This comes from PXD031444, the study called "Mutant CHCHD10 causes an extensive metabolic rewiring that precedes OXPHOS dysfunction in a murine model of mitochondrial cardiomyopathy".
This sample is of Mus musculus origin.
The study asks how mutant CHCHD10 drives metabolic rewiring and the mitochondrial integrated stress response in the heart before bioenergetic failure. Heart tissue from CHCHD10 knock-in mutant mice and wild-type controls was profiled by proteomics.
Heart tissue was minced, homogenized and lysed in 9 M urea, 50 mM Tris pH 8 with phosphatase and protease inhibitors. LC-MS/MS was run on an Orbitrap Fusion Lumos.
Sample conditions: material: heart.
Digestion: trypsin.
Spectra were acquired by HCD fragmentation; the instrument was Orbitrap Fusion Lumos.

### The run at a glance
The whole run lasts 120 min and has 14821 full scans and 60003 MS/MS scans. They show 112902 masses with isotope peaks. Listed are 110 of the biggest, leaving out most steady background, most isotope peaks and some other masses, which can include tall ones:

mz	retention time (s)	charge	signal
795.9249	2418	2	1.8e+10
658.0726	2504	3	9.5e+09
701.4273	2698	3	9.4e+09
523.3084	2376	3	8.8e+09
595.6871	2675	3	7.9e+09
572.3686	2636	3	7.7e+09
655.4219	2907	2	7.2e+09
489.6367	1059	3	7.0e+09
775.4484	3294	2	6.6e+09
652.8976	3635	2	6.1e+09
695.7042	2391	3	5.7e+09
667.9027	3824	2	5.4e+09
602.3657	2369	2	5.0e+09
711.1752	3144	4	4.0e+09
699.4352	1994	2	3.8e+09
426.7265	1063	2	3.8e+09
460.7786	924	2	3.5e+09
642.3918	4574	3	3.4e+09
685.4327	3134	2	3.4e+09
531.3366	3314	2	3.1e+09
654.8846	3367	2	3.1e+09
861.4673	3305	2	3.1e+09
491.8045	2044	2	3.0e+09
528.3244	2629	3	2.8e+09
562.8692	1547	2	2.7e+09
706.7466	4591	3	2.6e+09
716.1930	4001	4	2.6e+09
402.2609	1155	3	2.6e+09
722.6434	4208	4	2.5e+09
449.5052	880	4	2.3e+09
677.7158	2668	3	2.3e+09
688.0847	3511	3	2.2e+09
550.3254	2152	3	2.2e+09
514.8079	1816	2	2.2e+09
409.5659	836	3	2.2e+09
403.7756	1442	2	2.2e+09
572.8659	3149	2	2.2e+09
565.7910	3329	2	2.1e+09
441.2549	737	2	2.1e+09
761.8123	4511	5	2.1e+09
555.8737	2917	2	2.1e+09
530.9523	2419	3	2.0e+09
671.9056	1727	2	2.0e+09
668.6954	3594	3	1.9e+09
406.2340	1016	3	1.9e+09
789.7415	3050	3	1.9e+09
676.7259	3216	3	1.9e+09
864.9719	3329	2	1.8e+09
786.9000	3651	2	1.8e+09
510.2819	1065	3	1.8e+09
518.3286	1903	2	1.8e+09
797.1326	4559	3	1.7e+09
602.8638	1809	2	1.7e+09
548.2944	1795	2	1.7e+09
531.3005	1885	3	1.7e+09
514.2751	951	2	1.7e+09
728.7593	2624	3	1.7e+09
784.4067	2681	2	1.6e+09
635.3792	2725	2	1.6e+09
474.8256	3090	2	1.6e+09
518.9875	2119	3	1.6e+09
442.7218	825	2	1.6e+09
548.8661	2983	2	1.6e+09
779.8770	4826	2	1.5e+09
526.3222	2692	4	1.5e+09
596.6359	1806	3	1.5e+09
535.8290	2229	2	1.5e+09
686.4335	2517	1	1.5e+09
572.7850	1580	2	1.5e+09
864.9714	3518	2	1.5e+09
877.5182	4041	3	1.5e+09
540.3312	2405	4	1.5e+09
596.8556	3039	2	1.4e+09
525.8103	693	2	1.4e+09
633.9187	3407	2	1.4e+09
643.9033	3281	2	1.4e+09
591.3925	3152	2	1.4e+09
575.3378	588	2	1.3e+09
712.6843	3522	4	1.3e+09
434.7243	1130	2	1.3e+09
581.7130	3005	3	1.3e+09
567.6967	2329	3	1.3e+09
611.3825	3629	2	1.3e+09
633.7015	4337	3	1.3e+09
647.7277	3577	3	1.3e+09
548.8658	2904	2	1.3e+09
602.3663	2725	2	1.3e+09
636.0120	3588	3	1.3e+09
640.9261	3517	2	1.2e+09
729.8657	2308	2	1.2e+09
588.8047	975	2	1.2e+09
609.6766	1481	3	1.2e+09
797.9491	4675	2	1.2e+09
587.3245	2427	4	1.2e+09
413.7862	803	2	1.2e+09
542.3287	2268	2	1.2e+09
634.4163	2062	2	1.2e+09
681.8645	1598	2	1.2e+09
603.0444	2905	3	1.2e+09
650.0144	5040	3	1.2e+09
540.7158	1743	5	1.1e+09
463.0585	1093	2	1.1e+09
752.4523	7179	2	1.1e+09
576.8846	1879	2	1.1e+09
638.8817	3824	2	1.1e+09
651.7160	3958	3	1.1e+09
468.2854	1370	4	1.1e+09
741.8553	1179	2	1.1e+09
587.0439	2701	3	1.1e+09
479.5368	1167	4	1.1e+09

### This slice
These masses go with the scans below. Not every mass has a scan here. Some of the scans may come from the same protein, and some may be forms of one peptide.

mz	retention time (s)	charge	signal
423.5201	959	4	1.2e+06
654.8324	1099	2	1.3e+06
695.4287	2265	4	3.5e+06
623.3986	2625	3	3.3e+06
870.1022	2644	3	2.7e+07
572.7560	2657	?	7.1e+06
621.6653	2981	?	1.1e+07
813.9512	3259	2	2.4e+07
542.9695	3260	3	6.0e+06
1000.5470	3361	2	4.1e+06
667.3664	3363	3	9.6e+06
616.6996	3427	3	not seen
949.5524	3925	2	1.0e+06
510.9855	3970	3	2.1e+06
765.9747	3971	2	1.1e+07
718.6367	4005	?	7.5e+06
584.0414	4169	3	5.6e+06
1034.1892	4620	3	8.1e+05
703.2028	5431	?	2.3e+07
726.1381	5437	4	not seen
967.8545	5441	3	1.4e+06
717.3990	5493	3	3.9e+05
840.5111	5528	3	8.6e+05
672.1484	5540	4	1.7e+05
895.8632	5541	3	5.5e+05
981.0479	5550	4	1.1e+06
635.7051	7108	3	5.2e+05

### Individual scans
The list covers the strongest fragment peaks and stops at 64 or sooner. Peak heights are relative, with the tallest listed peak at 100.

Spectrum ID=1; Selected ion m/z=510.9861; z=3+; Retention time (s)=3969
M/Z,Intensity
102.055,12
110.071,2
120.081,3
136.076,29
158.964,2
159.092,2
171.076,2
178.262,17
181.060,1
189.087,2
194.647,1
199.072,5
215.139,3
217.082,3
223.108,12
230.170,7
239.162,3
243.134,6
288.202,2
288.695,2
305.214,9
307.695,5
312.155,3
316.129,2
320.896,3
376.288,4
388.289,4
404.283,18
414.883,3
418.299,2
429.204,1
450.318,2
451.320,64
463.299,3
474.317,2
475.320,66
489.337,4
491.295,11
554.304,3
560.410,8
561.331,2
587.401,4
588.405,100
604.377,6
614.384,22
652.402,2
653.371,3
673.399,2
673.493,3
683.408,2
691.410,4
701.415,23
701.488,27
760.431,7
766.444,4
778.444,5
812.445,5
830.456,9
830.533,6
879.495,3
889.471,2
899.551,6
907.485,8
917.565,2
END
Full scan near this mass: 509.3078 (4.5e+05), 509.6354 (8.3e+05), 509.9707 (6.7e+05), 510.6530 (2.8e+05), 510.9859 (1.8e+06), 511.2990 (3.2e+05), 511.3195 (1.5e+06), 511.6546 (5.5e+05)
Fragment assignments:
y1 +K(tmtpro)	451.320
y2 +Y	614.384
y2^2	307.695
y3 +S	701.415
y4 +E	830.456
b1 +(tmtpro)-V	404.283
b2 +A	475.320
b3 +I	588.405
b4 +I	701.488
b5 +E	830.533
b6 +S	917.565
y3-H2O	683.408
y4-H2O	812.445
b6-H2O	899.551
a1	376.288
a3	560.410
a4	673.493
int ES-CO	189.087
int ES-H2O	199.072
int IE-CO	215.139
int ES	217.082
int IE	243.134
imm. E	102.055
imm. Y	136.076
cleaved tag	305.214
Candidate peptides:
1. (tmtpro)-VAIIESYK(tmtpro) (99%)

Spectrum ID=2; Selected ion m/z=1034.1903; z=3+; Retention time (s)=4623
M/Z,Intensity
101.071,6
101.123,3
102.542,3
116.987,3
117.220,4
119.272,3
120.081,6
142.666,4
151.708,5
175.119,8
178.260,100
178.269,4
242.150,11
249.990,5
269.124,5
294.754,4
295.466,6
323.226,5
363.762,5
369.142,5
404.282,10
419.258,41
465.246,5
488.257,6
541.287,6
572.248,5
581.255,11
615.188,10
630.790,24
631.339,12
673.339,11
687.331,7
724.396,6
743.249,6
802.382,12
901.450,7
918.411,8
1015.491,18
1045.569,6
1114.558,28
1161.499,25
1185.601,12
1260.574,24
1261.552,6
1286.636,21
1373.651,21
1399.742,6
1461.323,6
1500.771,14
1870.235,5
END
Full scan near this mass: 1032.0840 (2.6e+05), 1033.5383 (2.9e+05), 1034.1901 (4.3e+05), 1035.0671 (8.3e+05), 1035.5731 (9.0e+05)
Fragment assignments:
y1 +R	175.119
y4 +GQQ	488.257
y6 +NA	673.339
y7 +E	802.382
y8 +V	901.450
y9 +N	1015.491
y10 +V	1114.558
y11 +A	1185.601
y12 +T	1286.636
y13 +I	1399.742
y14 +T	1500.771
b1 +(tmtpro)-N	419.258
b3 +PD	631.339
b6 +GDD	918.411
b8 +DQ	1161.499
b9 +V	1260.574
b10 +I	1373.651
int IQ	242.150
int PDGDDD	615.188
imm. Q	101.071
Candidate peptides:
1. (tmtpro)-NPDGDDDQVIQVTITAVNVENAGQQR (99%)

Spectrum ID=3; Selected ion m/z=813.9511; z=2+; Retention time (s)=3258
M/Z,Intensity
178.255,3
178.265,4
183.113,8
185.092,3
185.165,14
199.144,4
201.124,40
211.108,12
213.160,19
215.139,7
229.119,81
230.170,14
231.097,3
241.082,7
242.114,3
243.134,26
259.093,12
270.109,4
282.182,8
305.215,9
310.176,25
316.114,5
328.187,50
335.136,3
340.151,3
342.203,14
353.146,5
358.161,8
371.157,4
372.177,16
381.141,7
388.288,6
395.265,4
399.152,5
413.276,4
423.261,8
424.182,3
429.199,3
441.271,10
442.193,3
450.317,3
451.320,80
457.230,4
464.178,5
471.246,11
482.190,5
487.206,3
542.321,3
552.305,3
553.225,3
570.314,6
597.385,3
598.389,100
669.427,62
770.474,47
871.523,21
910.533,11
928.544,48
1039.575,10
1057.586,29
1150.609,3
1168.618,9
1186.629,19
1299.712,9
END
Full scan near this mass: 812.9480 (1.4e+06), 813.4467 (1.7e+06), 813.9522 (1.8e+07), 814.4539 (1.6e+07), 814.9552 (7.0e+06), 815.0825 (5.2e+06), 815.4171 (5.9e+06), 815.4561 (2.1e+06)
Fragment assignments:
y1 +K(tmtpro)	451.320
y2 +F	598.389
y3 +A	669.427
y4 +T	770.474
y5 +T	871.523
y6 +G	928.544
y7 +E	1057.586
y8 +E	1186.629
y9 +L	1299.712
b2 +EV	229.119
b3 +V	328.187
b4 +L	441.271
b5 +E	570.314
y6-H2O	910.533
y7-H2O	1039.575
y8-H2O	1168.618
b2-H2O	211.108
b3-H2O	310.176
b4-H2O	423.261
b5-H2O	552.305
a2	201.124
a4	413.276
a5	542.321
int VL-CO	185.165
int VV	199.144
int VL	213.160
int LE-CO	215.139
int EE-CO	231.097
int EE-H2O	241.082
int LE	243.134
int EE	259.093
int EEG	316.114
int VLE	342.203
int LEE	372.177
int LEEG	429.199
int VLEE	471.246
cleaved tag	305.215
Candidate peptides:
1. EVVLEEGTTAFK(tmtpro) (99%)

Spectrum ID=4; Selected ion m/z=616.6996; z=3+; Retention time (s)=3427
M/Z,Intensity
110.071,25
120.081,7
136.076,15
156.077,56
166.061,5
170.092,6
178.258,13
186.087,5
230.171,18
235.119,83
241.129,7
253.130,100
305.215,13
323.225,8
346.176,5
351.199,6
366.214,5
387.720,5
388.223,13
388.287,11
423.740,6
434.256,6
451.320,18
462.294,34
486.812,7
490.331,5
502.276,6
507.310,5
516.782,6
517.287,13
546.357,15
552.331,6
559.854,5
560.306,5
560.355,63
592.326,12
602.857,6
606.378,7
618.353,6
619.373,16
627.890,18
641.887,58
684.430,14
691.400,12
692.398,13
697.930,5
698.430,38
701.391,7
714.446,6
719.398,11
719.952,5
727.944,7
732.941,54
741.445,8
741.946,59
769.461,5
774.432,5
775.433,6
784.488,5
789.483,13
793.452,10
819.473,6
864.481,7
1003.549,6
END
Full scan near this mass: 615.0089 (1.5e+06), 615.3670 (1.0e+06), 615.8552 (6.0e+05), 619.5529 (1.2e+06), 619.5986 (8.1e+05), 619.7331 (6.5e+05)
Fragment assignments:
y1 +H	156.077
y2 +P	253.130
y3 +L	366.214
b1 +(tmtpro)-E	434.256
b3^2 +GK(tmtpro)	462.294
b5^2 +PV	560.355
b6^2 +Y	641.887
b7^2 +I	698.430
b8^2 +S	741.946
y2-H2O	235.119
b8-H2O^2	732.941
b9-H2O^2	789.483
int GK(tmtpro)	490.331
int PVYIS	560.306
imm. H	110.071
imm. Y	136.076
cleaved tag	305.215
Candidate peptides:
1. (tmtpro)-EGK(tmtpro)PVYISLPH (99%)

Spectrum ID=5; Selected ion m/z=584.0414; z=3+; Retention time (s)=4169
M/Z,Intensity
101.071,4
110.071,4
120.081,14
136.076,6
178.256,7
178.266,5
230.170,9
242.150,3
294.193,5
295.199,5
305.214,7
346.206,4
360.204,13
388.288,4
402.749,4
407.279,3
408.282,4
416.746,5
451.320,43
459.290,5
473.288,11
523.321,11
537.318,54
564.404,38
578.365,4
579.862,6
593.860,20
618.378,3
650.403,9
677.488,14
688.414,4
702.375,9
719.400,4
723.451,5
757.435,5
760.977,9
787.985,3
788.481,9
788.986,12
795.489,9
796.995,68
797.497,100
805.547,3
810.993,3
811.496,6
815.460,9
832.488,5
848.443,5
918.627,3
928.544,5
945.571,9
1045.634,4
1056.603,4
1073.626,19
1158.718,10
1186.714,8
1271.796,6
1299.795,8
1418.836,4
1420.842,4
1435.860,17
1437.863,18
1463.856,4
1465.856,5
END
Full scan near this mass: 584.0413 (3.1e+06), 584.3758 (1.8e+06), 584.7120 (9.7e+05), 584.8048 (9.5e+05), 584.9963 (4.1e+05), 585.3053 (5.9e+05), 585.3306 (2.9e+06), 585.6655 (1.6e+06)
Fragment assignments:
y1 +K(tmtpro)	451.320
y2 +L	564.404
y3 +I	677.488
y4 +Q	805.547
y5 +L	918.627
b3 +(tmtpro)-REE	719.400
b3^2	360.204
b4 +I	832.488
b4^2	416.746
b5 +L	945.571
b5^2	473.288
b6 +Q	1073.626
b6^2	537.318
b7 +I	1186.714
b7^2	593.860
b8 +L	1299.795
b8^2	650.403
y8-H2O	1271.796
b3-NH3	702.375
b4-NH3	815.460
b5-NH3	928.544
b6-NH3	1056.603
a6	1045.634
a7	1158.718
parent-NH3^3	578.365
int LQ	242.150
imm. Q	101.071
cleaved tag	305.214
Candidate peptides:
1. (tmtpro)-REEILQILK(tmtpro) (99%)

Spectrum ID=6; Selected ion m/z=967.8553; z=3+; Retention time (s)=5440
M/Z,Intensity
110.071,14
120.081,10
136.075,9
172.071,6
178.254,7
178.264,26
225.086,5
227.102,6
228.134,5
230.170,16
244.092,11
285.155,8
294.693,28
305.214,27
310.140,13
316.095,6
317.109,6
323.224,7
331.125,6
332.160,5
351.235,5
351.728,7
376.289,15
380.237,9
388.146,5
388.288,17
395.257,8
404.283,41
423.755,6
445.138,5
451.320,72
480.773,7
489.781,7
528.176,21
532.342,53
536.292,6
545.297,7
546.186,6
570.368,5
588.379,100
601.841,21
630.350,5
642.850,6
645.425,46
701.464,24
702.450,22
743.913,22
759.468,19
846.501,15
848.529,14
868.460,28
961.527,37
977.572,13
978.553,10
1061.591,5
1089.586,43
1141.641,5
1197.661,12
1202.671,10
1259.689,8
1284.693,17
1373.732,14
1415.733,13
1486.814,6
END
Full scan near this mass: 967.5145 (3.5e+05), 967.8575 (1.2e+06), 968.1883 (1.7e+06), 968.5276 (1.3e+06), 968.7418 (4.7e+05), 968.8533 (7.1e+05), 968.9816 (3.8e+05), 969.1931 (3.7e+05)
Fragment assignments:
y1 +K(tmtpro)	451.320
y2 +H	588.379
y2^2	294.693
y3 +I	701.464
y3^2	351.235
y4 +F	848.529
y5 +E	977.572
y7 +GY	1197.661
y8 +S	1284.693
y8^2	642.850
y9 +M	1415.733
b1 +(tmtpro)-V	404.283
b2 +Q	532.342
b3 +L	645.425
b4 +G	702.450
b5 +G	759.468
b6 +S	846.501
b7 +D	961.527
b8 +Q	1089.586
b9 +L	1202.671
b10 +G	1259.689
b11 +N	1373.732
b12 +I	1486.814
y2-H2O	570.368
y5-NH3^2	480.773
a1	376.289
a8	1061.591
int GN	172.071
int NI	228.134
int DQ	244.092
int LGN	285.155
int GGSD	317.109
int SDQ	331.125
int GSDQ	388.146
imm. H	110.071
imm. F	120.081
imm. Y	136.075
cleaved tag	305.214
Candidate peptides:
1. (tmtpro)-VQLGGSDQLGNIMSGYEFIHK(tmtpro) (99%)

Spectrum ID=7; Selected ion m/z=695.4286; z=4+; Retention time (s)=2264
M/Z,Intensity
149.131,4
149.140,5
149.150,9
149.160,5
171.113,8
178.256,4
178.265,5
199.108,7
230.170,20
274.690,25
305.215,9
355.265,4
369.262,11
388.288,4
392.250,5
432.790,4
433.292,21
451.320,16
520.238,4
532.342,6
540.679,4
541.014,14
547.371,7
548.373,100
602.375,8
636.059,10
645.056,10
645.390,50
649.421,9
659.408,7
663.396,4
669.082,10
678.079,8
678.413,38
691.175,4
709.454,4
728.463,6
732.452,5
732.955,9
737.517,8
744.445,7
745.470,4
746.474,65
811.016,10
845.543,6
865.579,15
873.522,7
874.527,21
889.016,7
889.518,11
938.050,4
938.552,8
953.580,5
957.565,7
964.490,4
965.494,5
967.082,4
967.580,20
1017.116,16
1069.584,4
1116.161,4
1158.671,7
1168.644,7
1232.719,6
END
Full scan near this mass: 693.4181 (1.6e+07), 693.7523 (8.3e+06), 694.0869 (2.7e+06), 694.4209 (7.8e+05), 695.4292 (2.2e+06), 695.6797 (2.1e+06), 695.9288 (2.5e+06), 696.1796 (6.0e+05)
Fragment assignments:
y1 +K(tmtpro)	451.320
y2 +P	548.373
y2^2	274.690
y3 +T	649.421
y4 +P	746.474
y5 +V	845.543
y8 +PSE	1158.671
y12^2	957.565
b1 +(tmtpro)-K(tmtpro)	737.517
b1^2	369.262
b2 +Q	865.579
b2^2	433.292
b6^2	811.016
b6^3	541.014
b8^3 +PS	602.375
b9^2 +E	967.580
b9^3	645.390
b10^2 +V	1017.116
b10^3	678.413
b12^2 +PT	1116.161
b12^3	744.445
y4-H2O	728.463
parent-NH3^4	691.175
int PT-CO	171.113
int PT	199.108
int PK(tmtpro)E	659.408
cleaved tag	305.215
Candidate peptides:
1. (tmtpro)-K(tmtpro)QPPK(tmtpro)EPSEVPTPK(tmtpro) (99%)

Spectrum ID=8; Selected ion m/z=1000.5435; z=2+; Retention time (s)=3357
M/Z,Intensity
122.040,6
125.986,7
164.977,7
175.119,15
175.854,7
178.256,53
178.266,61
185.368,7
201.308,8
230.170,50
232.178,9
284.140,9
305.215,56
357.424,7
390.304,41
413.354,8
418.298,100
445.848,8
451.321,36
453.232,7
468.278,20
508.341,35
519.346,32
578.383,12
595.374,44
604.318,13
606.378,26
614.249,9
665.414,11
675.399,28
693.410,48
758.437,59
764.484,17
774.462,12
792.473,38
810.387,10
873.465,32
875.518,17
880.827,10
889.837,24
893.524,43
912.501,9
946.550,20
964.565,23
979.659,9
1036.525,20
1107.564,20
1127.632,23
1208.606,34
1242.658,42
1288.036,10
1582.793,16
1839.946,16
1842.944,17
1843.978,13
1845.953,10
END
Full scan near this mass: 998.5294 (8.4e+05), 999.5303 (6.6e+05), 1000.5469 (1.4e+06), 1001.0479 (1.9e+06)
Fragment assignments:
y1 +K(tmtpro)	451.321
y2 +G	508.341
y3 +S	595.374
y4 +Y	758.437
y5 +D	873.465
y6 +Y	1036.525
y7 +A	1107.564
y8 +T	1208.606
y12	1582.793
b1 +(tmtpro)-L	418.298
b2 +T	519.346
b3 +S	606.378
b4 +S	693.410
b5 +V	792.473
b6 +T	893.524
b7 +A	964.565
b8 +Y	1127.632
b9 +D	1242.658
b4-H2O	675.399
b5-H2O	774.462
b6-H2O	875.518
b7-H2O	946.550
a1	390.304
a3	578.383
a4	665.414
a5	764.484
cleaved tag	305.215
Candidate peptides:
1. (tmtpro)-LTSSVTAYDYSGK(tmtpro) (99%)

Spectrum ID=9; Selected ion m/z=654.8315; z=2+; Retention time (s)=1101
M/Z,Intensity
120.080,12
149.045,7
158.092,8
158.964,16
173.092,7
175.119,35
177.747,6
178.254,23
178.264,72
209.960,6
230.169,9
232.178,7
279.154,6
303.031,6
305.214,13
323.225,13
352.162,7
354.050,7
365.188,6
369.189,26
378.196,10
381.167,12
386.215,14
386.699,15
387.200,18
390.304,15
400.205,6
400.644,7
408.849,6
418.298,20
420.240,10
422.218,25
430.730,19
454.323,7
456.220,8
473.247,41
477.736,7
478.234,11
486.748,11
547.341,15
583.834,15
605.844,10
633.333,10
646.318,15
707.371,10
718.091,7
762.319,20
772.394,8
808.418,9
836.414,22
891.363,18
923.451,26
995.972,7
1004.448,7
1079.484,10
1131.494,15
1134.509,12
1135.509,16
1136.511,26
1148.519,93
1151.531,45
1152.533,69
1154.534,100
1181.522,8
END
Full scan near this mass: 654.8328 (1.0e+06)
Fragment assignments:
y1 +R	175.119
y3 +PN	386.215
y4 +S	473.247
y6 +C(cam)E	762.319
y7 +E	891.363
b1 +(tmtpro)-I	418.298
b2 +E	547.341
b3 +C(cam)	707.371
b4 +E	836.414
b5 +S	923.451
y1-NH3	158.092
y3-NH3	369.189
y4-NH3	456.220
a1	390.304
a4	808.418
parent-NH3^2	646.318
cleaved tag	305.214
Candidate peptides:
1. (tmtpro)-IEC(cam)ESPNR (99%)

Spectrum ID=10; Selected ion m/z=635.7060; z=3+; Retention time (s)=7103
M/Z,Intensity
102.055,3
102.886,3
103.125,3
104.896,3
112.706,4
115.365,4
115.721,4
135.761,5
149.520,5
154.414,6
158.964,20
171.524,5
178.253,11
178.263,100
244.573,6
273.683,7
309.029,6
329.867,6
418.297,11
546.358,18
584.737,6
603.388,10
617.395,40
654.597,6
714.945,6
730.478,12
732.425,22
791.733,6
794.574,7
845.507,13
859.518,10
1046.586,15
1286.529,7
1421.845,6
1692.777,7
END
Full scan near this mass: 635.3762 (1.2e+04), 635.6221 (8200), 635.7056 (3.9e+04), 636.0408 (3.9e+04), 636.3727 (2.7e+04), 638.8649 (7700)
Fragment assignments:
y5	603.388
y6 +E	732.425
y7 +L	845.507
y9 +SN	1046.586
b1 +(tmtpro)-I	418.297
b2 +Q	546.358
b3 +A	617.395
b4 +L	730.478
b5 +E	859.518
imm. E	102.055
Candidate peptides:
1. (tmtpro)-IQALESNLETLLTR (99%)

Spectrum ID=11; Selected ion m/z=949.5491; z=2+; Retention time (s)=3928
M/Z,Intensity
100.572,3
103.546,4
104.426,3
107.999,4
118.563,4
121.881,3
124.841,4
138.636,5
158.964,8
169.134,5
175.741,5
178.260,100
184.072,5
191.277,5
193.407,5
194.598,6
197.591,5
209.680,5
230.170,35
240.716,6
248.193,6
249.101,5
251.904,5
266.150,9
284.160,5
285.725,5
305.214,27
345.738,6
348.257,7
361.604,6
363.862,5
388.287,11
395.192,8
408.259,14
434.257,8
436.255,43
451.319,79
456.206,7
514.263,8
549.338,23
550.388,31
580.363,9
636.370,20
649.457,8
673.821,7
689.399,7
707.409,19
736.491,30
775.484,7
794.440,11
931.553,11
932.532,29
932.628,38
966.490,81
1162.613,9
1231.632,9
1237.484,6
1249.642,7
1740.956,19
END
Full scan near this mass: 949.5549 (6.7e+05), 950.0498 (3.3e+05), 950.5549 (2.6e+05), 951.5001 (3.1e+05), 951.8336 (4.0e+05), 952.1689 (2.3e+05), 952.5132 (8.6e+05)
Fragment assignments:
y1 +K(tmtpro)	451.319
y2 +V	550.388
y3 +V	649.457
y4 +S	736.491
b1 +(tmtpro)-M	436.255
b2 +L	549.338
b3 +S	636.370
b4 +A	707.409
b5 +S	794.440
b7 +GD	966.490
b9 +PV	1162.613
b10 +S	1249.642
b4-H2O	689.399
b10-H2O	1231.632
a1	408.259
int PVS-H2O	266.150
int PVS	284.160
cleaved tag	305.214
Candidate peptides:
1. (tmtpro)-MLSASGDPVSVVK(tmtpro) (99%)

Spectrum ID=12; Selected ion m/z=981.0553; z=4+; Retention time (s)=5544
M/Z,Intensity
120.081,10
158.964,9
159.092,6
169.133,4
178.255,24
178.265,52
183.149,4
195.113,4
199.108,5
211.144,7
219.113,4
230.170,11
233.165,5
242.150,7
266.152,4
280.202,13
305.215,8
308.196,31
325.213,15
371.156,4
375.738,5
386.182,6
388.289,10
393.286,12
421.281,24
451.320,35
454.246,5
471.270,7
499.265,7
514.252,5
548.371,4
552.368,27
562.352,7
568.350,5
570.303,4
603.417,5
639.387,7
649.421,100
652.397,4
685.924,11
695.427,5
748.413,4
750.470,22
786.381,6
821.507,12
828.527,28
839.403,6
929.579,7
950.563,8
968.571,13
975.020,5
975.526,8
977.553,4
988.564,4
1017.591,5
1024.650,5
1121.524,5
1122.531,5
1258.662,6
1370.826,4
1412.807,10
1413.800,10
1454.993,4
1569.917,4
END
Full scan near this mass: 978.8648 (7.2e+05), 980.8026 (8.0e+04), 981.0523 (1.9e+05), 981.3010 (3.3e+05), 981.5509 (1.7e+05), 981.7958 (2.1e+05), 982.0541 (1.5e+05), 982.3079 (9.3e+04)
Fragment assignments:
y1 +K(tmtpro)	451.320
y2 +T	552.368
y3 +P	649.421
y3^2	325.213
y4 +T	750.470
y4^2	375.738
y5 +A	821.507
y6 +F	968.571
b3 +LAG	242.150
b5 +AW	499.265
b6 +A	570.303
b8 +SE	786.381
b11 +AYT	1121.524
b16^2	975.020
y6-H2O	950.563
y10-H2O	1370.826
y10-H2O^2	685.924
b9-H2O	839.403
b22-NH3^2	1258.662
a5	471.270
int PI-CO	183.149
int PP	195.113
int TP	199.108
int PI	211.144
int FA	219.113
int APP	266.152
int PPI	308.196
int AGAW	386.182
int PPII	421.281
int PVSTE	514.252
int PPIIF	568.350
int GLK(tmtpro)	603.417
int PPIIFA	639.387
int PQGLK(tmtpro)	828.527
imm. F	120.081
imm. W	159.092
cleaved tag	305.215
b16^2+i	975.526
b11+i	1122.531
Candidate peptides:
1. LAGAWASEAYTPQGLK(tmtpro)PVSTEAPPIIFATPTK(tmtpro) (90%)

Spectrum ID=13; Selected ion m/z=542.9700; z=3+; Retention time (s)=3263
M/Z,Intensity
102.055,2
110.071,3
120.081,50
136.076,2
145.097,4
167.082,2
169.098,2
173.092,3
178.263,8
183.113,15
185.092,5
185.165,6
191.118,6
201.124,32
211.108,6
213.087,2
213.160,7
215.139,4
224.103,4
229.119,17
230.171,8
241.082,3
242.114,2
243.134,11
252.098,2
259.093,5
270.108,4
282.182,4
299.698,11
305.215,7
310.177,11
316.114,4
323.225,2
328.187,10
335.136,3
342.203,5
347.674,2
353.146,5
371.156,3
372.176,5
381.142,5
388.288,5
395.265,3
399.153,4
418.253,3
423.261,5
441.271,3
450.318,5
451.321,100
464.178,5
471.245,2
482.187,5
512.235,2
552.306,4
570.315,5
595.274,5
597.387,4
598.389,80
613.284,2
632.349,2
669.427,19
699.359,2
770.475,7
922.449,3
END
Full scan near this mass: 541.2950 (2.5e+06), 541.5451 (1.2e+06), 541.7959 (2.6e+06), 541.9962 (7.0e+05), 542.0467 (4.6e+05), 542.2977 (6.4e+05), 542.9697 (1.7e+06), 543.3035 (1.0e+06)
Same neutral mass as scan 3, at another charge and at about the same time. The peaks in common include that scan's b2, b3, b4, b5, y1, y2, y3 and y4.
Fragment assignments:
y1 +K(tmtpro)	451.321
y2 +F	598.389
y2^2	299.698
y3 +A	669.427
y4 +T	770.475
b2 +EV	229.119
b3 +V	328.187
b4 +L	441.271
b5 +E	570.315
b6 +E	699.359
b2-H2O	211.108
b3-H2O	310.177
b4-H2O	423.261
b5-H2O	552.306
a1	102.055
a2	201.124
int TA-CO	145.097
int TA	173.092
int VL-CO	185.165
int VL	213.160
int LE-CO	215.139
int EE-H2O	241.082
int LE	243.134
int EE	259.093
int EEG	316.114
int VLE	342.203
int LEE	372.176
int VLEE	471.245
imm. F	120.081
cleaved tag	305.215
Candidate peptides:
1. EVVLEEGTTAFK(tmtpro) (99%)

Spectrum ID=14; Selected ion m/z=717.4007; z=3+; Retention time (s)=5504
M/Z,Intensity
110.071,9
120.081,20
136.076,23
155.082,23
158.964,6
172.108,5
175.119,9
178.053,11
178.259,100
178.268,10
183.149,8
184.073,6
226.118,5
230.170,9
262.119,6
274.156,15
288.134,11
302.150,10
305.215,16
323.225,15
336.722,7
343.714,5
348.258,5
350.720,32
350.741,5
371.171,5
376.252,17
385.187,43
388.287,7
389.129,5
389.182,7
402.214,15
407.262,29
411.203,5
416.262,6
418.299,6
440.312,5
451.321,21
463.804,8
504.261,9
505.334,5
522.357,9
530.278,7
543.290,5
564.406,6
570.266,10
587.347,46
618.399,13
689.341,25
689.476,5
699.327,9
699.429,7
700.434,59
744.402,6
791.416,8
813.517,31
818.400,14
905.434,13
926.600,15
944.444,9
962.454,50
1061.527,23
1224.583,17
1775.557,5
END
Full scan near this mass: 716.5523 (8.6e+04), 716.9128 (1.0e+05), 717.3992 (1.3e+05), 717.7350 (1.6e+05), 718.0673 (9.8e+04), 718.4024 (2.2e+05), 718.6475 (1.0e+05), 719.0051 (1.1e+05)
Fragment assignments:
y1 +R	175.119
y4 +ALG	416.262
y8	818.400
y9 +S	905.434
y10 +G	962.454
y11 +V	1061.527
y12 +Y	1224.583
b1 +(tmtpro)-A	376.252
b3 +PN	587.347
b4 +I	700.434
b5 +L	813.517
b6 +L	926.600
y10-H2O	944.444
a1	348.258
imm. Y	136.076
cleaved tag	305.215
Candidate peptides:
1. (tmtpro)-APNILLYVGSGSEEALGR (99%)

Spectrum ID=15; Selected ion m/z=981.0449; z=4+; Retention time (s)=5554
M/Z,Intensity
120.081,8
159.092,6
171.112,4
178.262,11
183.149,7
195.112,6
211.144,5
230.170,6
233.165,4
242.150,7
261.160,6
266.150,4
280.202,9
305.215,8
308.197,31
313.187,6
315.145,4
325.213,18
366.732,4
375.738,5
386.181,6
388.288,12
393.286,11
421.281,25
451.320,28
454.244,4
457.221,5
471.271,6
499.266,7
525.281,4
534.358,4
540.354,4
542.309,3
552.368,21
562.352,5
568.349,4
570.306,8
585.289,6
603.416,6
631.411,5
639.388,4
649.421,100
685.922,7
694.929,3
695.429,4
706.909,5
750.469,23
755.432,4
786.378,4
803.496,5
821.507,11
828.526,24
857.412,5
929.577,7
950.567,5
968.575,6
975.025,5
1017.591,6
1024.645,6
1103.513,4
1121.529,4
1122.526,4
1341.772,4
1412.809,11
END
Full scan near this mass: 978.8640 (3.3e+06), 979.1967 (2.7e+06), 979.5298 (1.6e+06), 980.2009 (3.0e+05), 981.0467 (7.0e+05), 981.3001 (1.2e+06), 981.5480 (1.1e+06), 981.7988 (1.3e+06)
Same precursor as scan 12 and at about the same time. Shared peaks include scan 12's y1, y2, y3, y3^2, y4, y4^2, y5 and y6.
Fragment assignments:
y1 +K(tmtpro)	451.320
y2 +T	552.368
y3 +P	649.421
y3^2	325.213
y4 +T	750.469
y4^2	375.738
y5 +A	821.507
y6 +F	968.575
y10^2	694.929
b3 +LAG	242.150
b4 +A	313.187
b5 +W	499.266
b6 +A	570.306
b8 +SE	786.378
b9 +A	857.412
b11 +YT	1121.529
b16^2	975.025
y2-H2O	534.358
y3-H2O	631.411
y4-H2O^2	366.732
y5-H2O	803.496
y6-H2O	950.567
y10-H2O^2	685.922
b11-H2O	1103.513
a5	471.271
a6	542.309
int GL	171.112
int PI-CO	183.149
int PP	195.112
int PI	211.144
int IF-CO	233.165
int IF	261.160
int APP	266.150
int PPI	308.197
int GAW	315.145
int AGAW	386.181
int PPII	421.281
int PPIIF	568.349
int PVSTEA	585.289
int GLK(tmtpro)	603.416
int PPIIFA	639.388
int PQGLK(tmtpro)	828.526
imm. F	120.081
imm. W	159.092
cleaved tag	305.215
y10^2+i	695.429
b11+i	1122.526
Candidate peptides:
1. LAGAWASEAYTPQGLK(tmtpro)PVSTEAPPIIFATPTK(tmtpro) (90%)

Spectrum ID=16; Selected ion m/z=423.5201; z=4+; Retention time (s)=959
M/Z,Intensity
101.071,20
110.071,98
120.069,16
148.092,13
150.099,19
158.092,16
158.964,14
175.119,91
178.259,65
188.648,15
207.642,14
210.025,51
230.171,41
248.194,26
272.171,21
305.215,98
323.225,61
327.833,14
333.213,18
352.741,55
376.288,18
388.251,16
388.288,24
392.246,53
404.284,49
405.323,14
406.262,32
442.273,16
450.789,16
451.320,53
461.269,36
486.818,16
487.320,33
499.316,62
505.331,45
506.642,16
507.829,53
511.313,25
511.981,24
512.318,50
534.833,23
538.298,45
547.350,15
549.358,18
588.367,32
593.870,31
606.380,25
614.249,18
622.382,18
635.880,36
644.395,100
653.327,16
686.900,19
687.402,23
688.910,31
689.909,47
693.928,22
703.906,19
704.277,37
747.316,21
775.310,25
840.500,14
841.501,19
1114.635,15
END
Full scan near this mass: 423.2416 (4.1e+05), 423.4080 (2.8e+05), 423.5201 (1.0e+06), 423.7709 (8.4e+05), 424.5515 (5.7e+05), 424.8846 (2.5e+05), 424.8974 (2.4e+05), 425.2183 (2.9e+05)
Fragment assignments:
y1 +R	175.119
y2 +P	272.171
y3^2 +K(tmtpro)	352.741
y6^2 +PGR	507.829
y8^2 +TA	593.870
y9^2 +T	644.395
b1 +(tmtpro)-V	404.284
b2 +T	505.331
b3 +T	606.380
y1-NH3	158.092
y5-NH3^2	450.789
y6-NH3^2	499.316
y7-NH3^2	534.833
y9-NH3^2	635.880
b2-H2O	487.320
b3-H2O	588.367
a1	376.288
cleaved tag	305.215
Candidate peptides:
1. (tmtpro)-VTTAPGRK(tmtpro)PR (99%)

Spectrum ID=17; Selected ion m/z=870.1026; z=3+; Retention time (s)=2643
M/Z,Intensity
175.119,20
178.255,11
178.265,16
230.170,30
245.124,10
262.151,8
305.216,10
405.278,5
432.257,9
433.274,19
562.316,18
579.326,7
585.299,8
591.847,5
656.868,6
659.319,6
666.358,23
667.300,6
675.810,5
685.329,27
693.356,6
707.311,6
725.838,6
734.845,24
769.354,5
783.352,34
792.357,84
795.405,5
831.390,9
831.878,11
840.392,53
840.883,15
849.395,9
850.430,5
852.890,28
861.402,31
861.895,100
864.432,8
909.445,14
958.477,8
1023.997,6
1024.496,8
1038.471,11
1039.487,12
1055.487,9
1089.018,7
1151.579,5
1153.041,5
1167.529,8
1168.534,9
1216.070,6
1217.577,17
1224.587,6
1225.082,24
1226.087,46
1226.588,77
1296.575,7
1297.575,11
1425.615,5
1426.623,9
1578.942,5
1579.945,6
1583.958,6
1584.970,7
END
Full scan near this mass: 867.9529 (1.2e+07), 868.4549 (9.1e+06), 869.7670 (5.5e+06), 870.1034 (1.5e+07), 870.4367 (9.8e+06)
Fragment assignments:
y1 +R	175.119
y2 +S	262.151
y4 +GL	432.257
y5 +F	579.326
y6 +S	666.358
y7 +E	795.405
y8 +N	909.445
y10 +EE	1167.529
y11 +E	1296.575
y12 +E	1425.615
b1 +(tmtpro)-Q	433.274
b2 +E	562.316
b3 +M	693.356
b5^2 +GK(tmtpro)	591.847
y2-NH3	245.124
a1	405.278
cleaved tag	305.216
y10+i	1168.534
y11+i	1297.575
y12+i	1426.623
Candidate peptides:
1. (tmtpro)-QEMGK(tmtpro)EEEENESFGLSR picked at isotope +1 (90%)

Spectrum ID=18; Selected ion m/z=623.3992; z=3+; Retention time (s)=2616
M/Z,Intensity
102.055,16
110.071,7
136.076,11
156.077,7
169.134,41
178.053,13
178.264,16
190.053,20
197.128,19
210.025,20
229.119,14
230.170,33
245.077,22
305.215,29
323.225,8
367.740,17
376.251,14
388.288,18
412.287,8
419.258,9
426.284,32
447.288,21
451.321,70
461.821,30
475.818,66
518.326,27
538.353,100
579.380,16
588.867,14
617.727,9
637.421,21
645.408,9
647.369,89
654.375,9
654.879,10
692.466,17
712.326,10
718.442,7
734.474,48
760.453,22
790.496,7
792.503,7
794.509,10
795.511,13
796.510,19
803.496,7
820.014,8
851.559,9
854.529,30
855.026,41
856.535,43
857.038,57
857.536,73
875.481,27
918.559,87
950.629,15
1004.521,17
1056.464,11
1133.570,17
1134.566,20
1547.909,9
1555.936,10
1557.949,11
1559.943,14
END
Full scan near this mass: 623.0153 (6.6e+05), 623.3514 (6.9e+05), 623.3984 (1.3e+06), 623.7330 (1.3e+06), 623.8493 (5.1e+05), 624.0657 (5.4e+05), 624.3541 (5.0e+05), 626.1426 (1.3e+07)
Fragment assignments:
y1 +K(tmtpro)	451.321
y2 +Q	579.380
y3 +L	692.466
y5 +PE	918.559
b1 +(tmtpro)-N	419.258
b2 +K(tmtpro)	851.559
b2^2	426.284
b3 +V	950.629
b3^2	475.818
b5^2 +PE	588.867
b6^2 +L	645.408
y4-H2O	803.496
parent-NH3^3	617.727
imm. E	102.055
cleaved tag	305.215
Candidate peptides:
1. (tmtpro)-NK(tmtpro)VPELQK(tmtpro) (99%)

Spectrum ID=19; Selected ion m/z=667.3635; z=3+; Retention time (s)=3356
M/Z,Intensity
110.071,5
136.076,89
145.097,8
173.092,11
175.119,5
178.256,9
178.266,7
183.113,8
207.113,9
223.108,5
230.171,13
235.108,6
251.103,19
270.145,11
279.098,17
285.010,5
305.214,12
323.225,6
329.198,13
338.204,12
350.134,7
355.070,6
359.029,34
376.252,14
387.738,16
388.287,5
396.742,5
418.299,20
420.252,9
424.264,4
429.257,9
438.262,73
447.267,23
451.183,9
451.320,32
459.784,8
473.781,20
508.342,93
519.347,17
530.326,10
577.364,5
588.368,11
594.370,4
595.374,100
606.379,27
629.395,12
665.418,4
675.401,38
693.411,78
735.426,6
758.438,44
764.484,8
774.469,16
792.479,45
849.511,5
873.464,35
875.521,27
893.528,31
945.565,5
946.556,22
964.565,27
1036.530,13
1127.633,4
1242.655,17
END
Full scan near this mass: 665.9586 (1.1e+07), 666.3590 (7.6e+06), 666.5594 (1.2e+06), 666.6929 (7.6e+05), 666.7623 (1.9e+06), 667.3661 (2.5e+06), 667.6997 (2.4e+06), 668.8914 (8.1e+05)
Same neutral mass as scan 8, in a different charge state and at about the same time. Recurring here: scan 8's b8, b9, y1, y2, y3, y4, y5 and y6.
Fragment assignments:
y1 +K(tmtpro)	451.320
y2 +G	508.342
y3 +S	595.374
y4 +Y	758.438
y5 +D	873.464
y6 +Y	1036.530
b1 +(tmtpro)-L	418.299
b2 +T	519.347
b3 +S	606.379
b4 +S	693.411
b5 +V	792.479
b6 +T	893.528
b7 +A	964.565
b8 +Y	1127.633
b9 +D	1242.655
y3-H2O	577.364
b3-H2O	588.368
b4-H2O	675.401
b5-H2O	774.469
b6-H2O	875.521
b7-H2O	946.556
a4	665.418
a5	764.484
int TA-CO	145.097
int TA	173.092
int AY-CO	207.113
int YS-CO	223.108
int AY	235.108
int YS	251.103
int YD	279.098
int AYD	350.134
int TAYD	451.183
imm. Y	136.076
cleaved tag	305.214
Candidate peptides:
1. (tmtpro)-LTSSVTAYDYSGK(tmtpro) (90%)

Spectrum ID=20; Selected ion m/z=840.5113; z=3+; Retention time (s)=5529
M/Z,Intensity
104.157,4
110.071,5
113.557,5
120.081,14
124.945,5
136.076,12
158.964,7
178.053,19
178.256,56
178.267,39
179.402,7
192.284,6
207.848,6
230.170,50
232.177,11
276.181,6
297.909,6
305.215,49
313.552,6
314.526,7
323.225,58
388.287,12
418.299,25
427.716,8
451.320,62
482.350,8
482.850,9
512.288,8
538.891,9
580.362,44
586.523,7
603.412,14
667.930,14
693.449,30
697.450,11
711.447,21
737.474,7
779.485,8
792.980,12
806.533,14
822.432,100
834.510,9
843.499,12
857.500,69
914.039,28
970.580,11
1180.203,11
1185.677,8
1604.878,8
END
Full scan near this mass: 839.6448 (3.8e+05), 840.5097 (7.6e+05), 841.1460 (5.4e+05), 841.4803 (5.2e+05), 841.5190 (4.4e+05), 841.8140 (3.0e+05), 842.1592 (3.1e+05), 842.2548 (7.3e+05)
Fragment assignments:
y1 +K(tmtpro)	451.320
y2 +E	580.362
y3 +I	693.449
y4 +L	806.533
y7 +SYE	1185.677
b1 +(tmtpro)-L	418.299
b3^2 +LK(tmtpro)	482.350
b4^2 +L	538.891
b5^2 +E	603.412
b6^2 +E	667.930
b7^2 +S	711.447
b8^2 +Y	792.980
b9^2 +E	857.500
b10^2 +L	914.039
b11^2 +I	970.580
parent-H2O^3	834.510
imm. Y	136.076
cleaved tag	305.215
b3^2+i	482.850
Candidate peptides:
1. (tmtpro)-LLK(tmtpro)LEESYELIEK(tmtpro) (99%)

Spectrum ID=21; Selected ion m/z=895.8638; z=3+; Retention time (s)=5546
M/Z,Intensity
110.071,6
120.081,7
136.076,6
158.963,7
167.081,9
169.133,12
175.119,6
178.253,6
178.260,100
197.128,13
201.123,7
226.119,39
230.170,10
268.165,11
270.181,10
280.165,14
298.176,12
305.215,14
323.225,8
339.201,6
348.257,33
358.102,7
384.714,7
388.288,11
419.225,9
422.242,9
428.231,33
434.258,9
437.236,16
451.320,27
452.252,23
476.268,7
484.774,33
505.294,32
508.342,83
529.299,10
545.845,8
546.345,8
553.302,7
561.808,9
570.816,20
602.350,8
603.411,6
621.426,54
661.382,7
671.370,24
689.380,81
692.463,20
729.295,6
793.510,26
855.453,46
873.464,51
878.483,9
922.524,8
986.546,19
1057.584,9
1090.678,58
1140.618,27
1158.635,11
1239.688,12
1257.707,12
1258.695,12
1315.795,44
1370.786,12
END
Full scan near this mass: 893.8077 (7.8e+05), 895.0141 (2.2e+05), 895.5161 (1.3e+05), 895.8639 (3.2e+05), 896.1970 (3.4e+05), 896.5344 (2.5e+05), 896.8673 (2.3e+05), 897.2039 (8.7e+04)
Fragment assignments:
y1 +K(tmtpro)	451.320
y2 +G	508.342
y3 +L	621.426
y4 +A	692.463
y5 +T	793.510
y8 +PVT	1090.678
y8^2	545.845
y10 +PQ	1315.795
b1 +(tmtpro)-E	434.258
b2 +A	505.294
b3 +P	602.350
b4 +S	689.380
b6 +PS	873.464
b7 +I	986.546
b8 +A	1057.584
b9 +T	1158.635
b10 +V	1257.707
b11 +L	1370.786
y3-H2O	603.411
b4-H2O	671.370
b6-H2O	855.453
b9-H2O	1140.618
b10-H2O	1239.688
a4	661.382
int PV-CO	169.133
int PV	197.128
int SI	201.123
int PQ	226.119
int PSI-H2O	280.165
int PSI	298.176
int LPQ	339.201
int PQPV	422.242
int PSPSIA	553.302
cleaved tag	305.215
y8^2+i	546.345
Candidate peptides:
1. (tmtpro)-EAPSPSIATVLPQPVTTALGK(tmtpro) (99%)

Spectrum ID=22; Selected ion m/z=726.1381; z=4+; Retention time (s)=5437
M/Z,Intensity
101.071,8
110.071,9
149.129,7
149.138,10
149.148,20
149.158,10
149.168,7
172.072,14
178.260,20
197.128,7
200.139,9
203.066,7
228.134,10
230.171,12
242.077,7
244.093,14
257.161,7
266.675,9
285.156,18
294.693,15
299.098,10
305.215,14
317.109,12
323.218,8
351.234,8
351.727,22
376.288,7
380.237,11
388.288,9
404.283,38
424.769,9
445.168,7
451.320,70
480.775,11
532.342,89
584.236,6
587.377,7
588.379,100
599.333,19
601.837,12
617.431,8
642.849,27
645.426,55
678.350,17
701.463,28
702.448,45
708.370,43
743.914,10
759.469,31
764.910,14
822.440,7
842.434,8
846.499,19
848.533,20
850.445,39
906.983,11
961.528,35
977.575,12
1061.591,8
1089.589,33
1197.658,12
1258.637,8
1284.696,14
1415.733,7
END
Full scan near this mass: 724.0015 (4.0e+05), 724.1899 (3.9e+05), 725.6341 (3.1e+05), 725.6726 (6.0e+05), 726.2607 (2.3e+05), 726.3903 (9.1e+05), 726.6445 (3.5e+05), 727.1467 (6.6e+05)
The same neutral mass as scan 6, in a different charge state and at about the same time. Recurring here: that scan's y3, y3^2, y4, y5, y7, y8, y8^2 and y9.
Fragment assignments:
y1 +K(tmtpro)	451.320
y2 +H	588.379
y2^2	294.693
y3 +I	701.463
y3^2	351.234
y4 +F	848.533
y4^2	424.769
y5 +E	977.575
y7 +GY	1197.658
y7^2	599.333
y8 +S	1284.696
y8^2	642.849
y9 +M	1415.733
y9^2	708.370
y10^2 +I	764.910
y12^2 +GN	850.445
y13^2 +L	906.983
b1 +(tmtpro)-V	404.283
b2 +Q	532.342
b3 +L	645.426
b4 +G	702.448
b5 +G	759.469
b6 +S	846.499
b7 +D	961.528
b8 +Q	1089.589
y5-NH3^2	480.775
a1	376.288
a3	617.431
a8	1061.591
int GN	172.072
int NI-CO	200.139
int SD	203.066
int NI	228.134
int DQ	244.093
int LGN	285.156
int GGSD	317.109
imm. Q	101.071
imm. H	110.071
cleaved tag	305.215
Candidate peptides:
1. (tmtpro)-VQLGGSDQLGNIMSGYEFIHK(tmtpro) (90%)

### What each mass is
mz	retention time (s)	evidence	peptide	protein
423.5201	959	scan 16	(tmtpro)-VTTAPGRK(tmtpro)PR	Hmga1
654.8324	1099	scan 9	(tmtpro)-IEC(cam)ESPNR	Atp8a1
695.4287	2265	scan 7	(tmtpro)-K(tmtpro)QPPK(tmtpro)EPSEVPTPK(tmtpro)	a variant or close relative of Hmga1
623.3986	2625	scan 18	(tmtpro)-NK(tmtpro)VPELQK(tmtpro)	Cox7a2l
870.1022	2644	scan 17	(tmtpro)-QEMGK(tmtpro)EEEENESFGLSR picked at isotope +1	Nexn
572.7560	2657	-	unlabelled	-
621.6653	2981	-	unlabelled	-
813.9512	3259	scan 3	EVVLEEGTTAFK(tmtpro)	Cd36
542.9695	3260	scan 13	EVVLEEGTTAFK(tmtpro)	Cd36
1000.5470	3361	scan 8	(tmtpro)-LTSSVTAYDYSGK(tmtpro)	Cox7a2l
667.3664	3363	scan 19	(tmtpro)-LTSSVTAYDYSGK(tmtpro)	Cox7a2l
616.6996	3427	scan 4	(tmtpro)-EGK(tmtpro)PVYISLPH	Cd36
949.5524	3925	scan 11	(tmtpro)-MLSASGDPVSVVK(tmtpro)	Mttp
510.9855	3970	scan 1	(tmtpro)-VAIIESYK(tmtpro)	Cd36
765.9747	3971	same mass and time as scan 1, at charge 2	(tmtpro)-VAIIESYK(tmtpro)	Cd36
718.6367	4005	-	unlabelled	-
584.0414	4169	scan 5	(tmtpro)-REEILQILK(tmtpro)	Mttp
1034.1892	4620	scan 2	(tmtpro)-NPDGDDDQVIQVTITAVNVENAGQQR	Mttp
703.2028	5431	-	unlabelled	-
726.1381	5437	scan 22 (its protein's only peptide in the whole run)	(tmtpro)-VQLGGSDQLGNIMSGYEFIHK(tmtpro)	Yars2 (rests on one peptide)
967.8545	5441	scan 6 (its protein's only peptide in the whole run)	(tmtpro)-VQLGGSDQLGNIMSGYEFIHK(tmtpro)	Yars2 (rests on one peptide)
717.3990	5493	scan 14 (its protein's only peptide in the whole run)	(tmtpro)-APNILLYVGSGSEEALGR	Hlcs (rests on one peptide)
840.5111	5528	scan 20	(tmtpro)-LLK(tmtpro)LEESYELIEK(tmtpro)	Atp8a1
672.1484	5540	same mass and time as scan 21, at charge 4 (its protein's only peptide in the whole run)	(tmtpro)-EAPSPSIATVLPQPVTTALGK(tmtpro)	Nedd1 (rests on one peptide)
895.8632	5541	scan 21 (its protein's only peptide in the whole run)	(tmtpro)-EAPSPSIATVLPQPVTTALGK(tmtpro)	Nedd1 (rests on one peptide)
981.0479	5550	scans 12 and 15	LAGAWASEAYTPQGLK(tmtpro)PVSTEAPPIIFATPTK(tmtpro)	Cox7a2l
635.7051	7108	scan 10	(tmtpro)-IQALESNLETLLTR	Tbc1d4

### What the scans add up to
- Scans 1, 3, 4 and 13: 3 peptides of Platelet glycoprotein 4 (Cd36, Q08857). These scans cover residues 41-52, 224-231 and 335-345 of its 472 residues.
- Scans 2, 5 and 11: 3 peptides of Microsomal triglyceride transfer protein large subunit (Mttp, O08601). These scans cover residues 71-96, 341-349 and 716-728 of its 894 residues.
- Scans 7 and 16: 2 peptides of High mobility group protein HMG-I/HMG-Y (Hmga1, P17095) or of its close relatives.
- Scans 8, 12, 15, 18 and 19: 3 peptides of Cytochrome c oxidase subunit 7A2-like, mitochondrial (Cox7a2l, Q61387). These scans cover residues 12-64 of its 111 residues.
- Scans 9 and 20: 2 peptides of Phospholipid-transporting ATPase IA (Atp8a1, P70704). These scans cover residues 219-226 and 637-649 of its 1164 residues.